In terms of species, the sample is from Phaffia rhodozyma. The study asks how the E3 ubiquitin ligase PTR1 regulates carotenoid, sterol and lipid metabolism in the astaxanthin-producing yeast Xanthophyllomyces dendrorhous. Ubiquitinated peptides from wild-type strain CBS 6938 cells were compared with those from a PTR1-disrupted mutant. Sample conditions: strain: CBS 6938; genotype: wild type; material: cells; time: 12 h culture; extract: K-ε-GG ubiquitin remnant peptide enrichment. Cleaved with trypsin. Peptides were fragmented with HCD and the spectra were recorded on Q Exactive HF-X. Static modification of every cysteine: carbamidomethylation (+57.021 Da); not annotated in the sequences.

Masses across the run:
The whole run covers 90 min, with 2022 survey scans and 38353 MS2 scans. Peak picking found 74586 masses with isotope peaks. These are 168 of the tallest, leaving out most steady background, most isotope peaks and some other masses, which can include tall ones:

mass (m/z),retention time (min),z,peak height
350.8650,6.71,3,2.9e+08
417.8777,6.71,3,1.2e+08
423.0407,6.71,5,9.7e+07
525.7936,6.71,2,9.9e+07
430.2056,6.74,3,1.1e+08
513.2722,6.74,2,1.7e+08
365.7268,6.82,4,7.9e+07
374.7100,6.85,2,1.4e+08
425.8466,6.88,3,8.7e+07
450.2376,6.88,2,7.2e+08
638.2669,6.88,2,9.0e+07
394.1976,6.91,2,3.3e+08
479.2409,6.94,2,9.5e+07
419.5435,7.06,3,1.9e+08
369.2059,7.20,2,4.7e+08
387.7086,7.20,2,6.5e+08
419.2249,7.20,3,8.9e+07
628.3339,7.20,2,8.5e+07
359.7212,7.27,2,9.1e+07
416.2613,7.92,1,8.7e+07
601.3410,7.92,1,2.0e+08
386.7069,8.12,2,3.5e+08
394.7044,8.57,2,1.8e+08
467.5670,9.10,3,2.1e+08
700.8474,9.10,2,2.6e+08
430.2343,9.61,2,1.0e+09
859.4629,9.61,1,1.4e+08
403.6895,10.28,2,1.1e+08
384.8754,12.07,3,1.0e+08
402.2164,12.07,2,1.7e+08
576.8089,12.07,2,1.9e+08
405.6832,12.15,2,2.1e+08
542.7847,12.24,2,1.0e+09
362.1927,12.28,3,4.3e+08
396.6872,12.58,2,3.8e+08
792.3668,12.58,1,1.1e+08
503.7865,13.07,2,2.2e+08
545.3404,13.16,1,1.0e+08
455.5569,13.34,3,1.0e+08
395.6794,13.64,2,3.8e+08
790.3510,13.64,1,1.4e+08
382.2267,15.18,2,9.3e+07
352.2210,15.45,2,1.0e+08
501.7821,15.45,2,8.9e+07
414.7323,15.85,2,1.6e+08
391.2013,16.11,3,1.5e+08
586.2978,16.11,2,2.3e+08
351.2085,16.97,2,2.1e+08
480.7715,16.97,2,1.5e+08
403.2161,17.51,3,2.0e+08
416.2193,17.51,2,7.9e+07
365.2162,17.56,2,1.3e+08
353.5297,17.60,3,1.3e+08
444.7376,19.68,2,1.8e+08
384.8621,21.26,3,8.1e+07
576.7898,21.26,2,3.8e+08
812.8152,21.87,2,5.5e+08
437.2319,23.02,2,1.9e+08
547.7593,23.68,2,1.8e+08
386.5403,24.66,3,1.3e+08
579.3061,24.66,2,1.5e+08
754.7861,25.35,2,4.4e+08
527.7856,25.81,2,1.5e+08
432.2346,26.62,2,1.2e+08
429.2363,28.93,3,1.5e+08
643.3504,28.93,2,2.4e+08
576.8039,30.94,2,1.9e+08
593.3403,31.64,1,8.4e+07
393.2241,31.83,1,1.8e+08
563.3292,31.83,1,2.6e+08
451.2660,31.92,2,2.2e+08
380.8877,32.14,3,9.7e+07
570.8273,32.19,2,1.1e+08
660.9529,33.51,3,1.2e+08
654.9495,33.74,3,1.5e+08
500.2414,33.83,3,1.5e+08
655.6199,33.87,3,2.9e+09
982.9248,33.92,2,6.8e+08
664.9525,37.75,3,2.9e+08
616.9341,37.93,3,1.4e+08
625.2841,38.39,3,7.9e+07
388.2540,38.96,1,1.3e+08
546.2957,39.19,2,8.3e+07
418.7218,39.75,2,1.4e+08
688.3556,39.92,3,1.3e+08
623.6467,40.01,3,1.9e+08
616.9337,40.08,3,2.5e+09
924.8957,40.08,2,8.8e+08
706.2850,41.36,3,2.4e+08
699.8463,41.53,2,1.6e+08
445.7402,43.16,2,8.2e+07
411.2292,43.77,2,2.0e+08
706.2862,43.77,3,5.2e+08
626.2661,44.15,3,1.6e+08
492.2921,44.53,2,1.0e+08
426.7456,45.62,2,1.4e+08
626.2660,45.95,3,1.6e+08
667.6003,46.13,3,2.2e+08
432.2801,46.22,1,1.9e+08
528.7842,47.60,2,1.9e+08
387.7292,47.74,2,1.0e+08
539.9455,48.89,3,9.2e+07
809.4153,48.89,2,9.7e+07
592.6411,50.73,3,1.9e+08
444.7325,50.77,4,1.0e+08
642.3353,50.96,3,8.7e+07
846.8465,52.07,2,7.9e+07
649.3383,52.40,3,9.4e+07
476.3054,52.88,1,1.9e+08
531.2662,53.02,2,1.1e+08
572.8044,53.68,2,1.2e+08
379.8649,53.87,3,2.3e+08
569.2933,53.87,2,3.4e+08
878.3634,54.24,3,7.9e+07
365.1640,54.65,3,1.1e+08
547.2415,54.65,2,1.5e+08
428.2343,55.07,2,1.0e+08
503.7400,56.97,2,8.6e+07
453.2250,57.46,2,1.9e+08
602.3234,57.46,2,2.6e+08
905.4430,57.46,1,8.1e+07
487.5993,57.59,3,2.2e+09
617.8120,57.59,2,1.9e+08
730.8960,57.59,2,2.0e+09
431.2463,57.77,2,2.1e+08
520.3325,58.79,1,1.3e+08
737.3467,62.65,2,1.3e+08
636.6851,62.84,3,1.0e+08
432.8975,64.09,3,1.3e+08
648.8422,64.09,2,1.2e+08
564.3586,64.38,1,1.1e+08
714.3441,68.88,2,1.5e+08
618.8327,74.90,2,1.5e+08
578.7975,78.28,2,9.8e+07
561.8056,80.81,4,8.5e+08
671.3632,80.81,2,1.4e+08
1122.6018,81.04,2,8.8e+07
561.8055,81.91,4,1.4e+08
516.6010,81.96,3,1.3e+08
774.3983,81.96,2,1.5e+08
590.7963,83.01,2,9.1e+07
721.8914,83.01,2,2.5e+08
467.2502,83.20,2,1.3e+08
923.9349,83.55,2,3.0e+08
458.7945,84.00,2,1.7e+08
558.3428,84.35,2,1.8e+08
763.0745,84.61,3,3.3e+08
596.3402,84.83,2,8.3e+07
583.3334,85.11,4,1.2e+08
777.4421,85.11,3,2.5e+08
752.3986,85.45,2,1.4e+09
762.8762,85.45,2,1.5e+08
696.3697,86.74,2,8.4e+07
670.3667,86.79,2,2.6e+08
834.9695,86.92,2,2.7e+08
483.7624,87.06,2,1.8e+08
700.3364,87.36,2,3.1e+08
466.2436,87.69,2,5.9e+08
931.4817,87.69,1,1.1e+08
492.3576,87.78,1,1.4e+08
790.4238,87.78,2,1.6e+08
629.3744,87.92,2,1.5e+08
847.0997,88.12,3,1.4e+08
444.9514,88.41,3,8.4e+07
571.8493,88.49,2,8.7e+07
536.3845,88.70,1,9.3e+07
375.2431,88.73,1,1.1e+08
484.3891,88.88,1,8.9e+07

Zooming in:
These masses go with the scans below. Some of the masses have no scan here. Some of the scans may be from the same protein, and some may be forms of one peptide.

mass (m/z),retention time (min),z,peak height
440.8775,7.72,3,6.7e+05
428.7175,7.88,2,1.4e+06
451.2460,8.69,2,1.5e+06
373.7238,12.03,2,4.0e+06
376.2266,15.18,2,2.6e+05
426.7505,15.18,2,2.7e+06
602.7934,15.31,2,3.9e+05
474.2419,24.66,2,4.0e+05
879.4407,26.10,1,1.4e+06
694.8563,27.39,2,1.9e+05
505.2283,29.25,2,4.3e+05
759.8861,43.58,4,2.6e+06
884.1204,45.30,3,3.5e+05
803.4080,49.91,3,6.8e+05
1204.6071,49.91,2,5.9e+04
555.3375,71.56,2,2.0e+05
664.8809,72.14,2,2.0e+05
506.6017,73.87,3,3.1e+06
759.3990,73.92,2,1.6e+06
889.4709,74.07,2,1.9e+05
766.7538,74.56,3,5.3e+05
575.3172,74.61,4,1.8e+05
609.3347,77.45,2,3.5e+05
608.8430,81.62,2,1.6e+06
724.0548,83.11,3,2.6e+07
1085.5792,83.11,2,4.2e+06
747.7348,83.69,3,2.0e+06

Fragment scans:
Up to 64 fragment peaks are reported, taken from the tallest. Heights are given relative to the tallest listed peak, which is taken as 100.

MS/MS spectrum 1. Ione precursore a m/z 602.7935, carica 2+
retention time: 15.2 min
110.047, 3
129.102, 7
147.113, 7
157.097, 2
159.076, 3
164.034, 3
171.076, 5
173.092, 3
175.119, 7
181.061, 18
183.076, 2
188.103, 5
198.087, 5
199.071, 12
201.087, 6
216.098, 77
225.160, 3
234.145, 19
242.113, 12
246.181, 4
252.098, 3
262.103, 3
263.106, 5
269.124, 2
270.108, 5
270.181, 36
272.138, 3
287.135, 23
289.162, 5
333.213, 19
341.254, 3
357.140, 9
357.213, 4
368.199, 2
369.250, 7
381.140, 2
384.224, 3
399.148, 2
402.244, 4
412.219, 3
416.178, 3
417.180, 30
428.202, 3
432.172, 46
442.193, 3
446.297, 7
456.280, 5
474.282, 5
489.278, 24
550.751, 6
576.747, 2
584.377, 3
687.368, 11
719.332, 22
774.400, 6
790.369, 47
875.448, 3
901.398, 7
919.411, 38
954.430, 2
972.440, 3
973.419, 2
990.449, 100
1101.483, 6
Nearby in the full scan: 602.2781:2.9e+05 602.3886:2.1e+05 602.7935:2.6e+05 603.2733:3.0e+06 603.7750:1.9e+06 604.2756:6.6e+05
Top candidate: TGGNTSPSAADVK
ID confidence: 0.99
Peak labels: y1 = 147.113, y2 = 246.181, y7 = 687.368, y8 = 774.400, y9 = 875.448, b2 = 159.076, b3 = 216.098, y1-18 = 129.102, b3-18 = 198.087, a3 = 188.103

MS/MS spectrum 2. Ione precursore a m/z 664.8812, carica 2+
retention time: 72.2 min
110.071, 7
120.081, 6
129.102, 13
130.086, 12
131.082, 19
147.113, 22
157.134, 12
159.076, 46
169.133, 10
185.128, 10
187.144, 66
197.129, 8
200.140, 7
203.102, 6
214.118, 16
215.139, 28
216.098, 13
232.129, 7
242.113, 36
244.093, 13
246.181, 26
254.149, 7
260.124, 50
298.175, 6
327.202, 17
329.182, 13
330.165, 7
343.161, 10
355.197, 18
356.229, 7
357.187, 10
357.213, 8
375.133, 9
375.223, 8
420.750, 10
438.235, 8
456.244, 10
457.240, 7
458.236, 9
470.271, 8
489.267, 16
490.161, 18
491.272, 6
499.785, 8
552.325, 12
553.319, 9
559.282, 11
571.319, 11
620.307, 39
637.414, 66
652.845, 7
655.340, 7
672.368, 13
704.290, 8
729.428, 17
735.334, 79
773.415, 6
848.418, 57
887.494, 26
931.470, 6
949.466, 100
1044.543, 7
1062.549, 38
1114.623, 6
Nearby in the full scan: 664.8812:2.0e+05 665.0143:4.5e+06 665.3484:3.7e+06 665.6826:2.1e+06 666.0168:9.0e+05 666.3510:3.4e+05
Top candidate: TLNISAPTALTAR
ID confidence: 0.45
Peak labels: y7 = 729.428, y9 = 887.494, y11 = 1114.623, b2 = 215.139, b3 = 329.182, b2-18 = 197.129, a2 = 187.144

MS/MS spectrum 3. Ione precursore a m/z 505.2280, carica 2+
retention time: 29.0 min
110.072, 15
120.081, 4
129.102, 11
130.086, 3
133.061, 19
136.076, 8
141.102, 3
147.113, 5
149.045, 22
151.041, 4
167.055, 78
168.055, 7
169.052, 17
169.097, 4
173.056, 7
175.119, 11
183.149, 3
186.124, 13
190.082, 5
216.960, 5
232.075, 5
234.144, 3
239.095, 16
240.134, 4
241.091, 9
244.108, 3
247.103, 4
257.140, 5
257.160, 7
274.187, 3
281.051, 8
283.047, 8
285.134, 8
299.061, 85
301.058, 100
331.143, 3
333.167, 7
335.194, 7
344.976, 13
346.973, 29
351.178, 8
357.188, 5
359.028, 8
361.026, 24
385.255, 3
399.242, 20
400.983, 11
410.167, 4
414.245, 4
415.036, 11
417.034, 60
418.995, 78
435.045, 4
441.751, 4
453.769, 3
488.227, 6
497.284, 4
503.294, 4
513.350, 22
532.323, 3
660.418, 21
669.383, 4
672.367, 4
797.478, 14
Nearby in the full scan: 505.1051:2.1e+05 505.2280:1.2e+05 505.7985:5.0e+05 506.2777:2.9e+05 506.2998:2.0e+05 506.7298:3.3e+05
Top candidate: GGK[GG]GWYGGN
ID confidence: 0.90
Peak labels: y1 = 133.061, y2 = 190.082, y3 = 247.103, y4 = 410.167, b3 = 357.188, y2-17 = 173.056, imm Y = 136.076
Further peaks fit a co-eluting peptide: NVHFPLRK, charge 2, m/z 505.80; its peaks: y1 = 147.113, b3 = 351.178, y4 = 513.350, y5 = 660.418, y6 = 797.478

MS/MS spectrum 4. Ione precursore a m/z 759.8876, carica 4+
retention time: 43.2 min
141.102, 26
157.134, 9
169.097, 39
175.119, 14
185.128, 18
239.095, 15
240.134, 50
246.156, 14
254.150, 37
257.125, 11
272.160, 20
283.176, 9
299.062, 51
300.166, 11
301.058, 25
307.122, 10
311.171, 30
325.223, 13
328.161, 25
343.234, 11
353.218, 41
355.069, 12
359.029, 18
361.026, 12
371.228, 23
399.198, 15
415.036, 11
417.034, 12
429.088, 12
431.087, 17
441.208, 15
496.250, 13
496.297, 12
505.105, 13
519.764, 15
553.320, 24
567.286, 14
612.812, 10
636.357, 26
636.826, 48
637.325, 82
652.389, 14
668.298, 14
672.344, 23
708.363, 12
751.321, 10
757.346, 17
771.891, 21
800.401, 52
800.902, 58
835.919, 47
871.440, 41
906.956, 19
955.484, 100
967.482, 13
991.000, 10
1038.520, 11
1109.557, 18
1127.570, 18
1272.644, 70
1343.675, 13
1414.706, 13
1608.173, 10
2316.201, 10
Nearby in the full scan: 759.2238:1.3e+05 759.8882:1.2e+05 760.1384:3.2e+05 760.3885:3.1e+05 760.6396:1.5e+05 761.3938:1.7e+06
Top candidate: LASVPSGGAASSAAPAAAGGAAAPAAEEK[GG]KEEK
ID confidence: 0.50
Other contenders: LASVPSGGAASSAAPAAAGGAAAPAAEEKK[GG]EEK 0.40
The fragments leave the site open.
Peak labels (top candidate): y10 = 1272.644, y10^2+ = 636.826, y11 = 1343.675, y11^2+ = 672.344, y12 = 1414.706, y14^2+ = 771.891, y15^2+ = 800.401, y16^2+ = 835.919, y17^2+ = 871.440, y18^2+ = 906.956, y19^2+ = 955.484, y19^3+ = 637.325, y20^2+ = 991.000, b2 = 185.128, b3 = 272.160, b4 = 371.228, b14 = 1127.570, b3-18 = 254.150, b4-18 = 353.218, b12-18 = 967.482, b13-18 = 1038.520, b14-18 = 1109.557, a2 = 157.134, a4 = 343.234, int. AP-28 = 141.102, int. AP = 169.097, int. AAP = 240.134, int. GGAA = 257.125, int. AAPA = 311.171, int. PSGGAA = 441.208, y15^2+ isotope = 800.902

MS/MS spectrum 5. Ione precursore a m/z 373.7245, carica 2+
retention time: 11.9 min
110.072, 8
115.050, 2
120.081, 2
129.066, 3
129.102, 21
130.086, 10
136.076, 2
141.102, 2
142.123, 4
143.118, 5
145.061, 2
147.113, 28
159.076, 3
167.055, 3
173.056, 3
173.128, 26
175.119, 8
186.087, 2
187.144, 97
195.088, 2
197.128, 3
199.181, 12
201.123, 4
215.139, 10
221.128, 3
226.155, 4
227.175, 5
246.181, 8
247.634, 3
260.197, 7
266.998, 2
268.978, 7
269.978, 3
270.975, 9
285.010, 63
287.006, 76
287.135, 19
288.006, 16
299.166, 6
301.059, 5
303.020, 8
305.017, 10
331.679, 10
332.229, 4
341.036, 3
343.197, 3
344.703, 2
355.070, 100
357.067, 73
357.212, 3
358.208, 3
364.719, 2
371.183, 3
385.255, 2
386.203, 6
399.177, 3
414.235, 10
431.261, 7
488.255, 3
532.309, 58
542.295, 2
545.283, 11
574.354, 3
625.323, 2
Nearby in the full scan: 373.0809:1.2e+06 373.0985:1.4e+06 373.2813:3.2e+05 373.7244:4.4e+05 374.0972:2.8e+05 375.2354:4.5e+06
Top candidate: TITGQVK
ID confidence: 0.50
Peak labels: y1 = 147.113, y2 = 246.181, y4 = 431.261, y5 = 532.309, b2 = 215.139, y1-18 = 129.102, y1-17 = 130.086, y3-17 = 357.212, y4-17 = 414.235, b2-18 = 197.128, a2 = 187.144, prec-18^2+ = 364.719, int. TGQ = 287.135, int. TGQV = 386.203

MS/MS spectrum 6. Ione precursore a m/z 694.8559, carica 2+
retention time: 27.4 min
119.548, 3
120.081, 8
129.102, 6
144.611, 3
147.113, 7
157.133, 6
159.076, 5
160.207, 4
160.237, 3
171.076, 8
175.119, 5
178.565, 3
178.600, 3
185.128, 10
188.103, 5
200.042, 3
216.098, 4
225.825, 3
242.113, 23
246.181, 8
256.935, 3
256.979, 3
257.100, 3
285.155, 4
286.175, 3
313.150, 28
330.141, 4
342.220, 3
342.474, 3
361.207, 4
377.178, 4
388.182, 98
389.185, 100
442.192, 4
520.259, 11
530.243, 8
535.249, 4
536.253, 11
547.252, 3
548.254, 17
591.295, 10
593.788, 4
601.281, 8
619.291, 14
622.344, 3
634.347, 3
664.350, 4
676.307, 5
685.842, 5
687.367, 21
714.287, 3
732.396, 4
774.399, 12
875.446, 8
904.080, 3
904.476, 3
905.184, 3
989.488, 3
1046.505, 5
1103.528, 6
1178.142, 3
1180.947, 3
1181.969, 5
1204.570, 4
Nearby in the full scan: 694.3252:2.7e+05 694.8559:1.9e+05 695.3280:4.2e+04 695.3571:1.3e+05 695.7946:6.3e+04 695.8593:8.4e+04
Compared with scan 1, this peptide measures about 184.12 Da heavier. The peaks in common include scan 1's y1, y2, y7, y8 and y9.
Top candidate: LATGGNTSPSAADVK
ID confidence: 0.99
Peak labels: y1 = 147.113, y2 = 246.181, y3 = 361.207, y7 = 687.367, y8 = 774.399, y9 = 875.446, y10 = 989.488, y11 = 1046.505, y12 = 1103.528, y13 = 1204.570, b2 = 185.128, b3 = 286.175, y1-18 = 129.102, y13-18^2+ = 593.788, a2 = 157.133, prec-18^2+ = 685.842

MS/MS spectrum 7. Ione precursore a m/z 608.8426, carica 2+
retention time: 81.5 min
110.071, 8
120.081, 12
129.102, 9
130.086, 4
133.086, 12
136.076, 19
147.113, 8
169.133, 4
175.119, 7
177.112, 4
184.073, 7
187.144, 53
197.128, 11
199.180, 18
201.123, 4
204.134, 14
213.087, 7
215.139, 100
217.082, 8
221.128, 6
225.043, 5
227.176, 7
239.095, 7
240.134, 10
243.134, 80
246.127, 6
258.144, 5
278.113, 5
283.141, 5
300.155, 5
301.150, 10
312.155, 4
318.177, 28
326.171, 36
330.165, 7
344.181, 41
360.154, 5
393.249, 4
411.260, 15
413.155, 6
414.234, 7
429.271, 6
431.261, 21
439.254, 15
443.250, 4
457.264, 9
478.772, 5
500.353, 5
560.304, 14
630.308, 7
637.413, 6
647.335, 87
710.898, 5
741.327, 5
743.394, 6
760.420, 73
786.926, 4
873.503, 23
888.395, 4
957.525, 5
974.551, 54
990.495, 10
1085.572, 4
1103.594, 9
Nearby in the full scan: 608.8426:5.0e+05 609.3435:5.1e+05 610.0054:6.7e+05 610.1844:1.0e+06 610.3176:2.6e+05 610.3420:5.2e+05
Top candidate: LETLISELNGK
ID confidence: 0.99
Peak labels: y1 = 147.113, y2 = 204.134, y3 = 318.177, y4 = 431.261, y5 = 560.304, y6 = 647.335, y7 = 760.420, y8 = 873.503, y9 = 974.551, y10 = 1103.594, b2 = 243.134, b3 = 344.181, b4 = 457.264, y1-18 = 129.102, y1-17 = 130.086, y3-17 = 301.150, y4-17 = 414.234, y6-17 = 630.308, y7-17 = 743.394, y9-17 = 957.525, y9-18^2+ = 478.772, b3-18 = 326.171, b4-18 = 439.254, a2 = 215.139, a4 = 429.271, int. LI-28 = 199.180, int. IS = 201.123, int. SE = 217.082, int. LI = 227.176, int. ISE-18 = 312.155, int. ISE = 330.165, int. LISE = 443.250

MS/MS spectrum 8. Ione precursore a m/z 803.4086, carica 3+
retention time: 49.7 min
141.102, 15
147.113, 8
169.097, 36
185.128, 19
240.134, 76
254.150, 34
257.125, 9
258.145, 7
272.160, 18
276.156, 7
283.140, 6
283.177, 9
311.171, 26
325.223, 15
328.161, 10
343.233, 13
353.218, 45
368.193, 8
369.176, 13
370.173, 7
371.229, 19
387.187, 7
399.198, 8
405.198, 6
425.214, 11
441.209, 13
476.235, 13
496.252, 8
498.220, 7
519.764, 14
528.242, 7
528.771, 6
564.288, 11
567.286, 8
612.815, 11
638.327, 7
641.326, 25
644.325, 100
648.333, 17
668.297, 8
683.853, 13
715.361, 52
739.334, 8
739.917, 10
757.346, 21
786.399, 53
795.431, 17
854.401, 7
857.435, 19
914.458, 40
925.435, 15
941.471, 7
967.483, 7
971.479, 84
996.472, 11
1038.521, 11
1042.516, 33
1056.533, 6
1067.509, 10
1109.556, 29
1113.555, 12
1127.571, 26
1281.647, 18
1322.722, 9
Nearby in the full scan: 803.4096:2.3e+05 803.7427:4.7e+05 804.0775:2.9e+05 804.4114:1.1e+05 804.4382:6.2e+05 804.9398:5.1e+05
Top candidate: LASVPSGGAASSAAPAAAGGAAAPAAEEK
ID confidence: 0.99
Peak labels: y1 = 147.113, y2 = 276.156, y3 = 405.198, y4 = 476.235, y6 = 644.325, y7 = 715.361, y8 = 786.399, y9 = 857.435, y10 = 914.458, y11 = 971.479, y12 = 1042.516, y13 = 1113.555, y15 = 1281.647, y15^2+ = 641.326, b2 = 185.128, b3 = 272.160, b4 = 371.229, b13 = 1056.533, b14 = 1127.571, y2-18 = 258.145, y3-18 = 387.187, b3-18 = 254.150, b4-18 = 353.218, b12-18 = 967.483, b13-18 = 1038.521, b14-18 = 1109.556, a4 = 343.233, int. AP-28 = 141.102, int. AP = 169.097, int. AAP = 240.134, int. GGAA = 257.125, int. AAPA = 311.171, int. PAAAG = 368.193, int. PAAE = 369.176, int. PSGGA = 370.173, int. PAAAGG = 425.214, int. PSGGAA = 441.209, int. PAAEE = 498.220

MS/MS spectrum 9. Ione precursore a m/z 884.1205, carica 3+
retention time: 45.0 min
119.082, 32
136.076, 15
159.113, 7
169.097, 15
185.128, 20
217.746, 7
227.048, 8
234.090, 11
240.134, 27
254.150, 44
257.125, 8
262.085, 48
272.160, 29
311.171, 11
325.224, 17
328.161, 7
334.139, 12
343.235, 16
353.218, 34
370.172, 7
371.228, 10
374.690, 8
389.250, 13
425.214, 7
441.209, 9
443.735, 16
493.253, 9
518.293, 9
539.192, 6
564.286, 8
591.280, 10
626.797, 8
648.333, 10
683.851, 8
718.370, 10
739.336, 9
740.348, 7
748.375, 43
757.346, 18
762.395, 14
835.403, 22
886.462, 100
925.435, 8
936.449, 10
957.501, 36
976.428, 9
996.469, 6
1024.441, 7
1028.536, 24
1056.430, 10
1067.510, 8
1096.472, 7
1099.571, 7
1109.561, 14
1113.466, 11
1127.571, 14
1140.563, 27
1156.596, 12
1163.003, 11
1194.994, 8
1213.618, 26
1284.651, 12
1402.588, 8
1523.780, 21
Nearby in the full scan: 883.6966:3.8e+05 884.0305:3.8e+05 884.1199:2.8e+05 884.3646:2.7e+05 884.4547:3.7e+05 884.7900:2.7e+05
Against scan 8, this peptide measures about 242.14 Da heavier. Recurring here: scan 8's b2, b3, b4 and b14. Shifted by that mass: scan 8's y1 to 389.250 (y2 here), y2 to 518.293 (y3 here), y4 to 718.370 (y5 here), y6 to 886.462 (y7 here), y7 to 957.501 (y8 here).
Top candidate: LASVPSGGAASSAAPAAAGGAAAPAAEEK[GG]K
ID confidence: 0.90
Peak labels: y2 = 389.250, y3 = 518.293, y5 = 718.370, y7 = 886.462, y7^2+ = 443.735, y8 = 957.501, y9 = 1028.536, y10 = 1099.571, y11 = 1156.596, y12 = 1213.618, y13 = 1284.651, y16 = 1523.780, y16^2+ = 762.395, y26^2+ = 1140.563, b2 = 185.128, b3 = 272.160, b4 = 371.228, b14 = 1127.571, b3-18 = 254.150, b4-18 = 353.218, b14-18 = 1109.561, a4 = 343.235, int. AP = 169.097, int. AAP = 240.134, int. GGAA = 257.125, int. AAPA = 311.171, int. PSGGA = 370.172, int. PAAAGG = 425.214, int. PSGGAA = 441.209
Further peaks fit a co-eluting peptide: TCYNCGGQGHISAM[Oxidation]CTSPSAGGGFR, charge 3, m/z 883.70; its peaks: b2 = 262.085, y5 = 493.253, b4 = 539.192, y6 = 564.286, y8 = 748.375, y9 = 835.403, y10 = 936.449

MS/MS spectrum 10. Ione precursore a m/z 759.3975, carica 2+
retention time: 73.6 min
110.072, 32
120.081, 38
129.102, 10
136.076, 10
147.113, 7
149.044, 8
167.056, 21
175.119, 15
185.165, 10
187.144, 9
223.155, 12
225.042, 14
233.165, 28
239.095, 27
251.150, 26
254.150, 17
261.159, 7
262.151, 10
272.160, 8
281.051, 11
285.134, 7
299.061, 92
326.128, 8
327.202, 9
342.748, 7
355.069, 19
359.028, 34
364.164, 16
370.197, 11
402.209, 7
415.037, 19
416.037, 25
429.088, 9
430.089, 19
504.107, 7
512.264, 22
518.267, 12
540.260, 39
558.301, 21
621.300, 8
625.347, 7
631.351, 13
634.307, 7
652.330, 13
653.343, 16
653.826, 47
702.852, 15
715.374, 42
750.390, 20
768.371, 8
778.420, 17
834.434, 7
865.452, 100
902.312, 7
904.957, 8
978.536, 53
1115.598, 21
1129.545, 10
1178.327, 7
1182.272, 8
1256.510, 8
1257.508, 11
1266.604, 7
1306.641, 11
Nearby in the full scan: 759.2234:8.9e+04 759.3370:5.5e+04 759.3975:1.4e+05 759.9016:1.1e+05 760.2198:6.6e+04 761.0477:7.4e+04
Top candidate: LTGMHISFITNQR
ID confidence: 0.99
Peak labels: y1 = 175.119, y4 = 518.267, y5 = 631.351, y6 = 778.420, y7 = 865.452, y8 = 978.536, y9 = 1115.598, y9^2+ = 558.301, y11^2+ = 652.330, y12^2+ = 702.852, b3 = 272.160, b5 = 540.260, b6 = 653.343, b3-18 = 254.150, a2 = 187.144, a5 = 512.264, a6 = 625.347, prec-18^2+ = 750.390, int. GMH = 326.128, imm H = 110.072, imm F = 120.081
Further peaks fit a co-eluting peptide: IFDDEEFSAVGCK, charge 2, m/z 758.84; its peaks: y1 = 147.113, b2 = 261.159, y3 = 364.164, y6 = 621.300, y7 = 768.371, y11 = 1256.510

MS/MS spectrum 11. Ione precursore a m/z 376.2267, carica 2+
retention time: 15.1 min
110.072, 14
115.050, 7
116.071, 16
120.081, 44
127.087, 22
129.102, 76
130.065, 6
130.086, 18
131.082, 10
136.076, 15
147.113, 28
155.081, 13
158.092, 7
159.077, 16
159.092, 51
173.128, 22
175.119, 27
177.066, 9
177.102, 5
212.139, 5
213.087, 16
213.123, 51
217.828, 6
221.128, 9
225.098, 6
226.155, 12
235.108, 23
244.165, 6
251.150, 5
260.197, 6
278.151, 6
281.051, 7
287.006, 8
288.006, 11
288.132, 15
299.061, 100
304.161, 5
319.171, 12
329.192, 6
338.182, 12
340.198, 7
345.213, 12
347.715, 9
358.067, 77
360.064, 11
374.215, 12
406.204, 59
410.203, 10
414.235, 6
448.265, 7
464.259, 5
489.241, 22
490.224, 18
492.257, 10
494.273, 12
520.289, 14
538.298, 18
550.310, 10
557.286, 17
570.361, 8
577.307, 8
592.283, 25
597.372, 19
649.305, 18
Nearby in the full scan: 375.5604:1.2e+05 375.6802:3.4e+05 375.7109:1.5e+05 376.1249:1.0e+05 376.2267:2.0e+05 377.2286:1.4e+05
Top candidate: GPSHILK
ID confidence: 0.25
Peak labels: y1 = 147.113, y2 = 260.197, y5 = 597.372, y6^2+ = 347.715, b2 = 155.081, b5 = 492.257, y1-18 = 129.102, y1-17 = 130.086, a2 = 127.087, a5 = 464.259, imm H = 110.072

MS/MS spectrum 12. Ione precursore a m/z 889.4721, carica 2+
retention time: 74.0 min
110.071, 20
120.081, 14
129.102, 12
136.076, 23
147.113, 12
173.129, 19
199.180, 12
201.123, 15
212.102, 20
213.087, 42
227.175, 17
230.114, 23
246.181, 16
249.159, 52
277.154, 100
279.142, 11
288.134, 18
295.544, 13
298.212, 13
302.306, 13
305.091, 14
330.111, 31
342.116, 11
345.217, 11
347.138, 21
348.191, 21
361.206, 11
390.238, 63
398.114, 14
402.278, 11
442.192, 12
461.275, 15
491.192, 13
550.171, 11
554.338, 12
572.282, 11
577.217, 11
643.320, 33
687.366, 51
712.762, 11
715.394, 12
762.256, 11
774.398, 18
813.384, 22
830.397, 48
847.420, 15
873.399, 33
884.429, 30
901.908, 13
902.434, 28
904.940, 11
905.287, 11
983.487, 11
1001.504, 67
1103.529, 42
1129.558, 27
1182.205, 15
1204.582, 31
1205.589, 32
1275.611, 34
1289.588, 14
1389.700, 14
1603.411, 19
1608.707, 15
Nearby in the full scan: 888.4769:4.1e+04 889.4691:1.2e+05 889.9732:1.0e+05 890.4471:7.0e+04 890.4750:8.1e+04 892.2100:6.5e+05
Against scan 6, the neutral mass is about 389.23 Da heavier. Shared peaks include scan 6's y1, y2, y3, y7, y8, y12 and y13.
Top candidate: YLLLATGGNTSPSAADVK
ID confidence: 0.99
Peak labels: y1 = 147.113, y2 = 246.181, y3 = 361.206, y7 = 687.366, y8 = 774.398, y12 = 1103.529, y13 = 1204.582, y14 = 1275.611, b2 = 277.154, b3 = 390.238, y1-18 = 129.102, a2 = 249.159, int. ATG-18 = 212.102, int. ATG = 230.114, int. LLA = 298.212, int. PSAAD = 442.192, imm Y = 136.076, y13 isotope = 1205.589

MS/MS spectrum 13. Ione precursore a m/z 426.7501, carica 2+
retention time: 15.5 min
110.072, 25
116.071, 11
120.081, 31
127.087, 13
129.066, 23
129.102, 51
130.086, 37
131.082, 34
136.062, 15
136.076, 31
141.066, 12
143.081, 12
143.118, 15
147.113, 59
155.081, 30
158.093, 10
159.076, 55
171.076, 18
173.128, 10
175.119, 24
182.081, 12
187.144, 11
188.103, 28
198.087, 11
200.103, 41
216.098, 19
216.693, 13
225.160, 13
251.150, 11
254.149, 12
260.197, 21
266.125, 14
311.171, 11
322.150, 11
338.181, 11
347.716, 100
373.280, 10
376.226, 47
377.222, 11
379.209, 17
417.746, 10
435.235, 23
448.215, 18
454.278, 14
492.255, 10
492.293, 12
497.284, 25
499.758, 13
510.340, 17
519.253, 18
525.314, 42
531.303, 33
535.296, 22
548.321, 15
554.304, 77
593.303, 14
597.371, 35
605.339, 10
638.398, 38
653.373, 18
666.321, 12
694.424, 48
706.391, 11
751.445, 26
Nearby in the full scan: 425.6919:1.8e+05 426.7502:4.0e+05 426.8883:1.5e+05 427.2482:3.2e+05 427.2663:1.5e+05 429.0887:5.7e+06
Top candidate: TGPSHILK
ID confidence: 0.99
Peak labels: y1 = 147.113, y2 = 260.197, y3 = 373.280, y4 = 510.340, y5 = 597.371, y6 = 694.424, y6^2+ = 347.716, y7 = 751.445, y7^2+ = 376.226, b2 = 159.076, b6 = 593.303, b7 = 706.391, y1-18 = 129.102, y1-17 = 130.086, b2-18 = 141.066, a2 = 131.082, prec-18^2+ = 417.746, int. PSH = 322.150, int. SHI = 338.181, int. PSHI = 435.235, int. PSHIL = 548.321, imm H = 110.072

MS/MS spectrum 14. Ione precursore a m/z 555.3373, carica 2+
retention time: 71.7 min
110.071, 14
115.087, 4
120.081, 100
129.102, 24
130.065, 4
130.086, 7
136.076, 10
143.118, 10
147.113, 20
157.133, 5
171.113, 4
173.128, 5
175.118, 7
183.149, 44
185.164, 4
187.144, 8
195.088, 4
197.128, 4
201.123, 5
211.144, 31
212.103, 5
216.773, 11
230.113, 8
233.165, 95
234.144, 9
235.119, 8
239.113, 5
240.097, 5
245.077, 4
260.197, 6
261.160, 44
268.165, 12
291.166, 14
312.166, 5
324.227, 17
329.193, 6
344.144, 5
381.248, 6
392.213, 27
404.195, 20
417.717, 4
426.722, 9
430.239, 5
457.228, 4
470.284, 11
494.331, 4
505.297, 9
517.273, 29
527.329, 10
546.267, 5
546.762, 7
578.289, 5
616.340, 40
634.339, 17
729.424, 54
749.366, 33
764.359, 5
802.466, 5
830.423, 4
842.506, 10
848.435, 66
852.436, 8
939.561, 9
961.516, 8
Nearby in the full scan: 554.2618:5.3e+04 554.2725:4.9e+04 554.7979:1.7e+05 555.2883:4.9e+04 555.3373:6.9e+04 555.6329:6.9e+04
Top candidate: GLPIIVSTPGR
ID confidence: 0.99
Peak labels: y1 = 175.118, y3 = 329.193, y4 = 430.239, y5 = 517.273, y6 = 616.340, y7 = 729.424, y8 = 842.506, y9 = 939.561, y9^2+ = 470.284, b2 = 171.113, b3 = 268.165, b4 = 381.248, b5 = 494.331, y3-17 = 312.166, a2 = 143.118, int. LPI = 324.227
Further peaks fit a co-eluting peptide: FLVDEITGSK, charge 2, m/z 554.80; its peaks: y1 = 147.113, y2 = 234.144, b2 = 261.160, y3 = 291.166, y4 = 392.213, y5 = 505.297, y6 = 634.339, y7 = 749.366, y8 = 848.435, y9 = 961.516

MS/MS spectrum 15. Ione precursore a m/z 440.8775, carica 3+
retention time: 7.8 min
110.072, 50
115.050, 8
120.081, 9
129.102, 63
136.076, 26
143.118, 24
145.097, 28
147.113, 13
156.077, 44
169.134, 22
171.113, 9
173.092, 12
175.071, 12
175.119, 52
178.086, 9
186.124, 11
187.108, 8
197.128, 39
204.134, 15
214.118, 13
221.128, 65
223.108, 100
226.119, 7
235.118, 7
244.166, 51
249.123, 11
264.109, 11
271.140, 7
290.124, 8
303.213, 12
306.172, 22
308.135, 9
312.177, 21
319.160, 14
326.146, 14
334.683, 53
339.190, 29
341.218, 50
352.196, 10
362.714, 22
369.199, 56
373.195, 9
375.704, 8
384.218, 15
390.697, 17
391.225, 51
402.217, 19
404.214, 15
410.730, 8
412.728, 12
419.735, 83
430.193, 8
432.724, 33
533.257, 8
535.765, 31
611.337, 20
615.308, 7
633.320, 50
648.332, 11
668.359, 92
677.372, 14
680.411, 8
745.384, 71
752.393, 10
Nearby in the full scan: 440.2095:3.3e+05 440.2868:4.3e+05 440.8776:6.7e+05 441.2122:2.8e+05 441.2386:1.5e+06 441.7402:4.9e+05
Top candidate: SYSTHPSEEKR
ID confidence: 0.98
Peak labels: y1 = 175.119, y2 = 303.213, y5 = 648.332, y6 = 745.384, y6^2+ = 373.195, y9^2+ = 535.765, y7-18^2+ = 432.724, a2 = 223.108, int. STH-18 = 308.135, int. STH = 326.146, imm H = 110.072, imm Y = 136.076

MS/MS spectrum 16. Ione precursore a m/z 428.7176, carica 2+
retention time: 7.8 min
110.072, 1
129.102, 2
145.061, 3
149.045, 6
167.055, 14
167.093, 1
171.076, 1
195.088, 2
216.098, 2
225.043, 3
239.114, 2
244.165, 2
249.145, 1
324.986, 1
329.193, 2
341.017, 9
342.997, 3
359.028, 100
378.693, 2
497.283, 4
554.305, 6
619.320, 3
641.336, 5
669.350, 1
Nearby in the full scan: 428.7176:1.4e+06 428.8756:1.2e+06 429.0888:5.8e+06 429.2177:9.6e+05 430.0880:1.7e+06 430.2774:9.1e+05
Top candidate: [Carbamyl]-TASEIHR
ID confidence: 0.40
Peak labels: y4 = 554.305, y5 = 641.336, b1 = 145.061, b2 = 216.098, imm H = 110.072

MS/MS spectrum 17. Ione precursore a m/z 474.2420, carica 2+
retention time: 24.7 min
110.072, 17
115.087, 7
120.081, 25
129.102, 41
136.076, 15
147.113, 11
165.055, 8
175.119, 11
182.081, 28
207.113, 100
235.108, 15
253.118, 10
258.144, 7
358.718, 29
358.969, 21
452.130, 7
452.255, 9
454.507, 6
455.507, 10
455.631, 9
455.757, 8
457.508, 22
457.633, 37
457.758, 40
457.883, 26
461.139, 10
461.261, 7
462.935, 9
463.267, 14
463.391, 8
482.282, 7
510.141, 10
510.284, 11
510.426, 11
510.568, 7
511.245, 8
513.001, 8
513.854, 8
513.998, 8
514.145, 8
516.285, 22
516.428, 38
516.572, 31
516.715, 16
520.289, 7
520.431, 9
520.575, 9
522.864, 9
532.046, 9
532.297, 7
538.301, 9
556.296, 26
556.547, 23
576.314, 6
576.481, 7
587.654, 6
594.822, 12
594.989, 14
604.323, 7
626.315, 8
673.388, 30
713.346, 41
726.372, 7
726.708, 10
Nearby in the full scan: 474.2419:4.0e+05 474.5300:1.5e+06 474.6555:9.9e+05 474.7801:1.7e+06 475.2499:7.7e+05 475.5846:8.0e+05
Top candidate: MK[GG]HIAAY
ID confidence: 0.35
Peak labels: y1 = 182.081, y2 = 253.118, b3 = 511.245, y2-18 = 235.108, imm H = 110.072, imm Y = 136.076

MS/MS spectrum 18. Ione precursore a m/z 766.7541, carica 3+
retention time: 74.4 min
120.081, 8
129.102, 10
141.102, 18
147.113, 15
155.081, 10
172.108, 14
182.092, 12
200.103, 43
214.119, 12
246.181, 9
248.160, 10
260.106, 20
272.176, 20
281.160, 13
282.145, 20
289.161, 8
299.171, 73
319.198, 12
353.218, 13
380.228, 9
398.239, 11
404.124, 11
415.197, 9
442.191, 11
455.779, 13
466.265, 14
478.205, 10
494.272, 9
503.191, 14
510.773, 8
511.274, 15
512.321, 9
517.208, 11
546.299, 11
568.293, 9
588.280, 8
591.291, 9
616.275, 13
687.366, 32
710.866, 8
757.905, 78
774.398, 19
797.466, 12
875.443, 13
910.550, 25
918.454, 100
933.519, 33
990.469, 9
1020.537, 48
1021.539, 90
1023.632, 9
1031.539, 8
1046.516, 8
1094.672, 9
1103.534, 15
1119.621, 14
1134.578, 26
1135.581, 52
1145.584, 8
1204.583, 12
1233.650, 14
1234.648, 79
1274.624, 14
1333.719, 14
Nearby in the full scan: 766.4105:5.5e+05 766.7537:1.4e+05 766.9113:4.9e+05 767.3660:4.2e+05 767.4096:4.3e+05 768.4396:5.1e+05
Compared with scan 12, this peptide measures about 520.31 Da heavier. Recurring here: that scan's y1, y2, y7, y8, y12 and y13. Shifted by that mass: that scan's b2 to 797.466 (b7 here), b3 to 910.550 (b8 here).
Top candidate: KHIAAYLLLATGGNTSPSAADVK
ID confidence: 0.99
Peak labels: y1 = 147.113, y2 = 246.181, y7 = 687.366, y8 = 774.398, y9 = 875.443, y11 = 1046.516, y12 = 1103.534, y13 = 1204.583, b7 = 797.466, b8 = 910.550, b8^2+ = 455.779, b9 = 1023.632, b9^2+ = 512.321, b10 = 1094.672, y1-18 = 129.102
Further peaks fit a co-eluting peptide: VCENIPMVLCGNK, charge 2, m/z 767.37; its peaks: b2 = 260.106, y4 = 478.205, b4 = 503.191, y5 = 591.291, b5 = 616.275, y8 = 918.454, y9 = 1031.539, y10 = 1145.584, y11 = 1274.624

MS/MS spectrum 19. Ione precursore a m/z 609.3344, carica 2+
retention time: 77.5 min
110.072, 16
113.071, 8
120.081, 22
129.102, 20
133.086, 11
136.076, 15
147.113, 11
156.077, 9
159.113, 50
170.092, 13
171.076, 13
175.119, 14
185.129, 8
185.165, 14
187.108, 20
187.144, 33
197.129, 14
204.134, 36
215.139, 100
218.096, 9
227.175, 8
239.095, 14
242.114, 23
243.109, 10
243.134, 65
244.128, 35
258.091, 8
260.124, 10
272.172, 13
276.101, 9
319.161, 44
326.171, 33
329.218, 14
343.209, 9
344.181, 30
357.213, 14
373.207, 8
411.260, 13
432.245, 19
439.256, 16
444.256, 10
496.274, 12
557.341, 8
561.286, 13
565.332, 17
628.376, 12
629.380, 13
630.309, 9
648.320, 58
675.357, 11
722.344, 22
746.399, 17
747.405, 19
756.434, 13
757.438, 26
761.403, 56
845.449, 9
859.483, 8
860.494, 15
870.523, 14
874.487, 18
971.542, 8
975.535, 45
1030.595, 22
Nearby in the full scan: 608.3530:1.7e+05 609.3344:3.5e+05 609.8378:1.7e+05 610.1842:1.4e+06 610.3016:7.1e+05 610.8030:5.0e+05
Relative to scan 7, the neutral mass is about 0.98 Da heavier. The peaks in common include scan 7's b2, b3, y1 and y2. Moved by the same mass: that scan's y3 to 319.161, y4 to 432.245, y5 to 561.286, y6 to 648.320, y7 to 761.403.
Top candidate: LETLISELN[Deamidated]GK
ID confidence: 0.99
Peak labels: y1 = 147.113, y2 = 204.134, y3 = 319.161, y4 = 432.245, y5 = 561.286, y6 = 648.320, y7 = 761.403, y8 = 874.487, y9 = 975.535, b2 = 243.134, b3 = 344.181, y1-18 = 129.102, y2-17 = 187.108, y6-18 = 630.309, b3-18 = 326.171, b4-18 = 439.256, a2 = 215.139, int. LI = 227.175

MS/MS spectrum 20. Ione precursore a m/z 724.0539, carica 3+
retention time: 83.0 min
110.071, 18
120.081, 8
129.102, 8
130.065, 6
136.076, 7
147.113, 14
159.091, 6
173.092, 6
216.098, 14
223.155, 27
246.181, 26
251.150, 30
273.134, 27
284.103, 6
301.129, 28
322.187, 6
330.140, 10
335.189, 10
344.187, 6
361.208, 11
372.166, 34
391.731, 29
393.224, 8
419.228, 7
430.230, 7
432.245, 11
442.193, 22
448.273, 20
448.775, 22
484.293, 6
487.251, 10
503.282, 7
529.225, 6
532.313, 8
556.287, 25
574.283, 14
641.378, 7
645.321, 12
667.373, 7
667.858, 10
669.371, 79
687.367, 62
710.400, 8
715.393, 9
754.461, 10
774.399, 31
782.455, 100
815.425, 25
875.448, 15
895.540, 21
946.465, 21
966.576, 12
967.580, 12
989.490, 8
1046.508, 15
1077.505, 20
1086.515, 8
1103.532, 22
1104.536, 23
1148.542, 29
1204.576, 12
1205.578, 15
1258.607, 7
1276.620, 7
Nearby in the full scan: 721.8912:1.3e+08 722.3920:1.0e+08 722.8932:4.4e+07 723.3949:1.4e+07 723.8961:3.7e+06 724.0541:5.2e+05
Relative to scan 18, this peptide measures about 128.10 Da lighter. The peaks in common include that scan's y1, y2, y7, y8, y9, y11, y12 and y13. Shifted by that mass, divided by the ion's charge: scan 18's b7 to 669.371 (b6 here), b8 to 782.455 (b7 here), b8^2+ to 391.731 (b7^2+ here), b9 to 895.540 (b8 here), b9^2+ to 448.273 (b8^2+ here).
Top candidate: HIAAYLLLATGGNTSPSAADVK
ID confidence: 0.99
Peak labels: y1 = 147.113, y2 = 246.181, y3 = 361.208, y4 = 432.245, y5 = 503.282, y7 = 687.367, y7^2+ = 344.187, y8 = 774.399, y9 = 875.448, y10 = 989.490, y11 = 1046.508, y12 = 1103.532, y13 = 1204.576, b2 = 251.150, b3 = 322.187, b4 = 393.224, b5 = 556.287, b6 = 669.371, b6^2+ = 335.189, b7 = 782.455, b7^2+ = 391.731, b8 = 895.540, b8^2+ = 448.273, b9 = 966.576, y1-18 = 129.102, y12-17 = 1086.515, a2 = 223.155, a6 = 641.378, a7 = 754.461, int. AT = 173.092, int. NT = 216.098, int. TGGN = 330.140, int. IAAY = 419.228, int. PSAAD = 442.193, imm H = 110.071, imm Y = 136.076, b8^2+ isotope = 448.775, b9 isotope = 967.580, y12 isotope = 1104.536, y13 isotope = 1205.578
Further peaks fit a co-eluting peptide: NWAMMGLASGPEGK, charge 2, m/z 724.84; its peaks: b2 = 301.129, b3 = 372.166, y4 = 430.230, y5 = 487.251, y6 = 574.283, y7 = 645.321, y9 = 815.425, y10 = 946.465, y11 = 1077.505, y12 = 1148.542

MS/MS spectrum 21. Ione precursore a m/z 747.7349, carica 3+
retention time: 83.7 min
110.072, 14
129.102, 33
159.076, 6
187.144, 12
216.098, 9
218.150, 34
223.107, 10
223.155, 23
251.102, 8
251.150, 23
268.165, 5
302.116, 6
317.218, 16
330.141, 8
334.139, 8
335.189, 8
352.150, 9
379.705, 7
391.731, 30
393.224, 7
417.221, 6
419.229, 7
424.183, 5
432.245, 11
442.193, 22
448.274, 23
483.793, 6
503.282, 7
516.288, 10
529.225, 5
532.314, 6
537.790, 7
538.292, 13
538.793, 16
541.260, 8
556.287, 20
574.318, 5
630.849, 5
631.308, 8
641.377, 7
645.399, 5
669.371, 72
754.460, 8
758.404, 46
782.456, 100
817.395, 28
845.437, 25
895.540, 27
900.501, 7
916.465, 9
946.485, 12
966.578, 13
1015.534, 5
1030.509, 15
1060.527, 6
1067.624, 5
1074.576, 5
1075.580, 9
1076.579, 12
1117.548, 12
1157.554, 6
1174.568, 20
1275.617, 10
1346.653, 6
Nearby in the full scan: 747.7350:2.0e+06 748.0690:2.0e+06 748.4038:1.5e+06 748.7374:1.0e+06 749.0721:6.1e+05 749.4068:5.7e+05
Against scan 20, the neutral mass is about 71.04 Da heavier. Shared peaks include scan 20's b5, b6, b6^2+, b7, b7^2+, b8, b8^2+ and b9. Moved by the same mass: scan 20's y1 to 218.150 (y2 here), y2 to 317.218 (y3 here), y3 to 432.245 (y4 here), y4 to 503.282 (y5 here), y5 to 574.318 (y6 here).
Top candidate: HIAAYLLLATGGNTSPSAADVKA
ID confidence: 0.99
Peak labels: y2 = 218.150, y3 = 317.218, y4 = 432.245, y5 = 503.282, y6 = 574.318, y8 = 758.404, y8^2+ = 379.705, y9 = 845.437, y10 = 946.485, y11 = 1060.527, y12 = 1117.548, y13 = 1174.568, y14 = 1275.617, y15 = 1346.653, b2 = 251.150, b4 = 393.224, b5 = 556.287, b6 = 669.371, b6^2+ = 335.189, b7 = 782.456, b7^2+ = 391.731, b8 = 895.540, b8^2+ = 448.274, b9 = 966.578, b9^2+ = 483.793, b10 = 1067.624, b22^2+ = 1076.579, a2 = 223.155, a6 = 641.377, a7 = 754.460, int. TG = 159.076, int. NT = 216.098, int. TGGN = 330.141, int. IAAY = 419.229, int. PSAAD = 442.193, int. PSAADV = 541.260, imm H = 110.072

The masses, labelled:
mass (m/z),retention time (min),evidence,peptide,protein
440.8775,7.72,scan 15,SYSTHPSEEKR,ATP-dependent RNA helicase (A0A0F7STW5)
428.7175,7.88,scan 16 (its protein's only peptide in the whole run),[Carbamyl]-TASEIHR (only a guess),"GUT1, if the peptide is right (rests on one peptide)"
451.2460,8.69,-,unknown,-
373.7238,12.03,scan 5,TITGQVK (uncertain),"Mitochondrial/chloroplast ribosomal protein L5/L7 (A0A0F7SUJ2), if the peptide is right"
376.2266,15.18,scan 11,GPSHILK (only a guess),"Pf11578 family protein (A0A0F7SY30), if the peptide is right"
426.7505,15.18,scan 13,TGPSHILK,Pf11578 family protein (A0A0F7SY30)
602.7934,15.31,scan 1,TGGNTSPSAADVK,60s acidic ribosomal protein p2 (A0A0F7SIB2)
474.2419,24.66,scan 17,MK[GG]HIAAY (only a guess),"60s acidic ribosomal protein p2 (A0A0F7SIB2), if the peptide is right"
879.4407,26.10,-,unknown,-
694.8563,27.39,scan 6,LATGGNTSPSAADVK,60s acidic ribosomal protein p2 (A0A0F7SIB2)
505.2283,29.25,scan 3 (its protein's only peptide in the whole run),GGK[GG]GWYGGN,Chitin synthase export chaperone (A0A0F7SHK1) (rests on one peptide)
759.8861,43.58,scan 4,LASVPSGGAASSAAPAAAGGAAAPAAEEK[GG]KEEK (site uncertain),60s acidic ribosomal protein p2 (A0A0F7SIB2)
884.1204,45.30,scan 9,LASVPSGGAASSAAPAAAGGAAAPAAEEK[GG]K,60s acidic ribosomal protein p2 (A0A0F7SIB2)
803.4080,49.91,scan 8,LASVPSGGAASSAAPAAAGGAAAPAAEEK,60s acidic ribosomal protein p2 (A0A0F7SIB2)
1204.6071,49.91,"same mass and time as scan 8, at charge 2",LASVPSGGAASSAAPAAAGGAAAPAAEEK,60s acidic ribosomal protein p2 (A0A0F7SIB2)
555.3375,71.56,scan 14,GLPIIVSTPGR,ATP-dependent RNA helicase (A0A0F7STW5)
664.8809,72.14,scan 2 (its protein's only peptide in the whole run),TLNISAPTALTAR (only a guess),"dual-specificity kinase (A0A0F7SPL3), if the peptide is right (rests on one peptide)"
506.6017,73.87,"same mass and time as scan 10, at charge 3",LTGMHISFITNQR,Mitochondrial/chloroplast ribosomal protein L5/L7 (A0A0F7SUJ2)
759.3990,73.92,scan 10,LTGMHISFITNQR,Mitochondrial/chloroplast ribosomal protein L5/L7 (A0A0F7SUJ2)
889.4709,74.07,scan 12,YLLLATGGNTSPSAADVK,60s acidic ribosomal protein p2 (A0A0F7SIB2)
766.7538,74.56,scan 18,KHIAAYLLLATGGNTSPSAADVK,60s acidic ribosomal protein p2 (A0A0F7SIB2)
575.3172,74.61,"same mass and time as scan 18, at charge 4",KHIAAYLLLATGGNTSPSAADVK,60s acidic ribosomal protein p2 (A0A0F7SIB2)
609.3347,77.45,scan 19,LETLISELN[Deamidated]GK,60s acidic ribosomal protein p2 (A0A0F7SIB2)
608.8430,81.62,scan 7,LETLISELNGK,60s acidic ribosomal protein p2 (A0A0F7SIB2)
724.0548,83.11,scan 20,HIAAYLLLATGGNTSPSAADVK,60s acidic ribosomal protein p2 (A0A0F7SIB2)
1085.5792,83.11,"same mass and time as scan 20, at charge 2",HIAAYLLLATGGNTSPSAADVK,60s acidic ribosomal protein p2 (A0A0F7SIB2)
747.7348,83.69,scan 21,HIAAYLLLATGGNTSPSAADVKA,60s acidic ribosomal protein p2 (A0A0F7SIB2)

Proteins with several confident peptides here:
- Scans 1, 4, 6, 7, 8, 9, 12, 18, 19, 20 and 21: 10 peptides of 60s acidic ribosomal protein p2 (A0A0F7SIB2, Phaffia rhodozyma). These scans cover residues 2-25, 39-49 and 62-94 of its 111 residues. Scan 17 may belong here too.
- Scans 14 and 15: 2 peptides of ATP-dependent RNA helicase (A0A0F7STW5, Phaffia rhodozyma). These scans cover residues 368-378 and 837-847 of its 959 residues.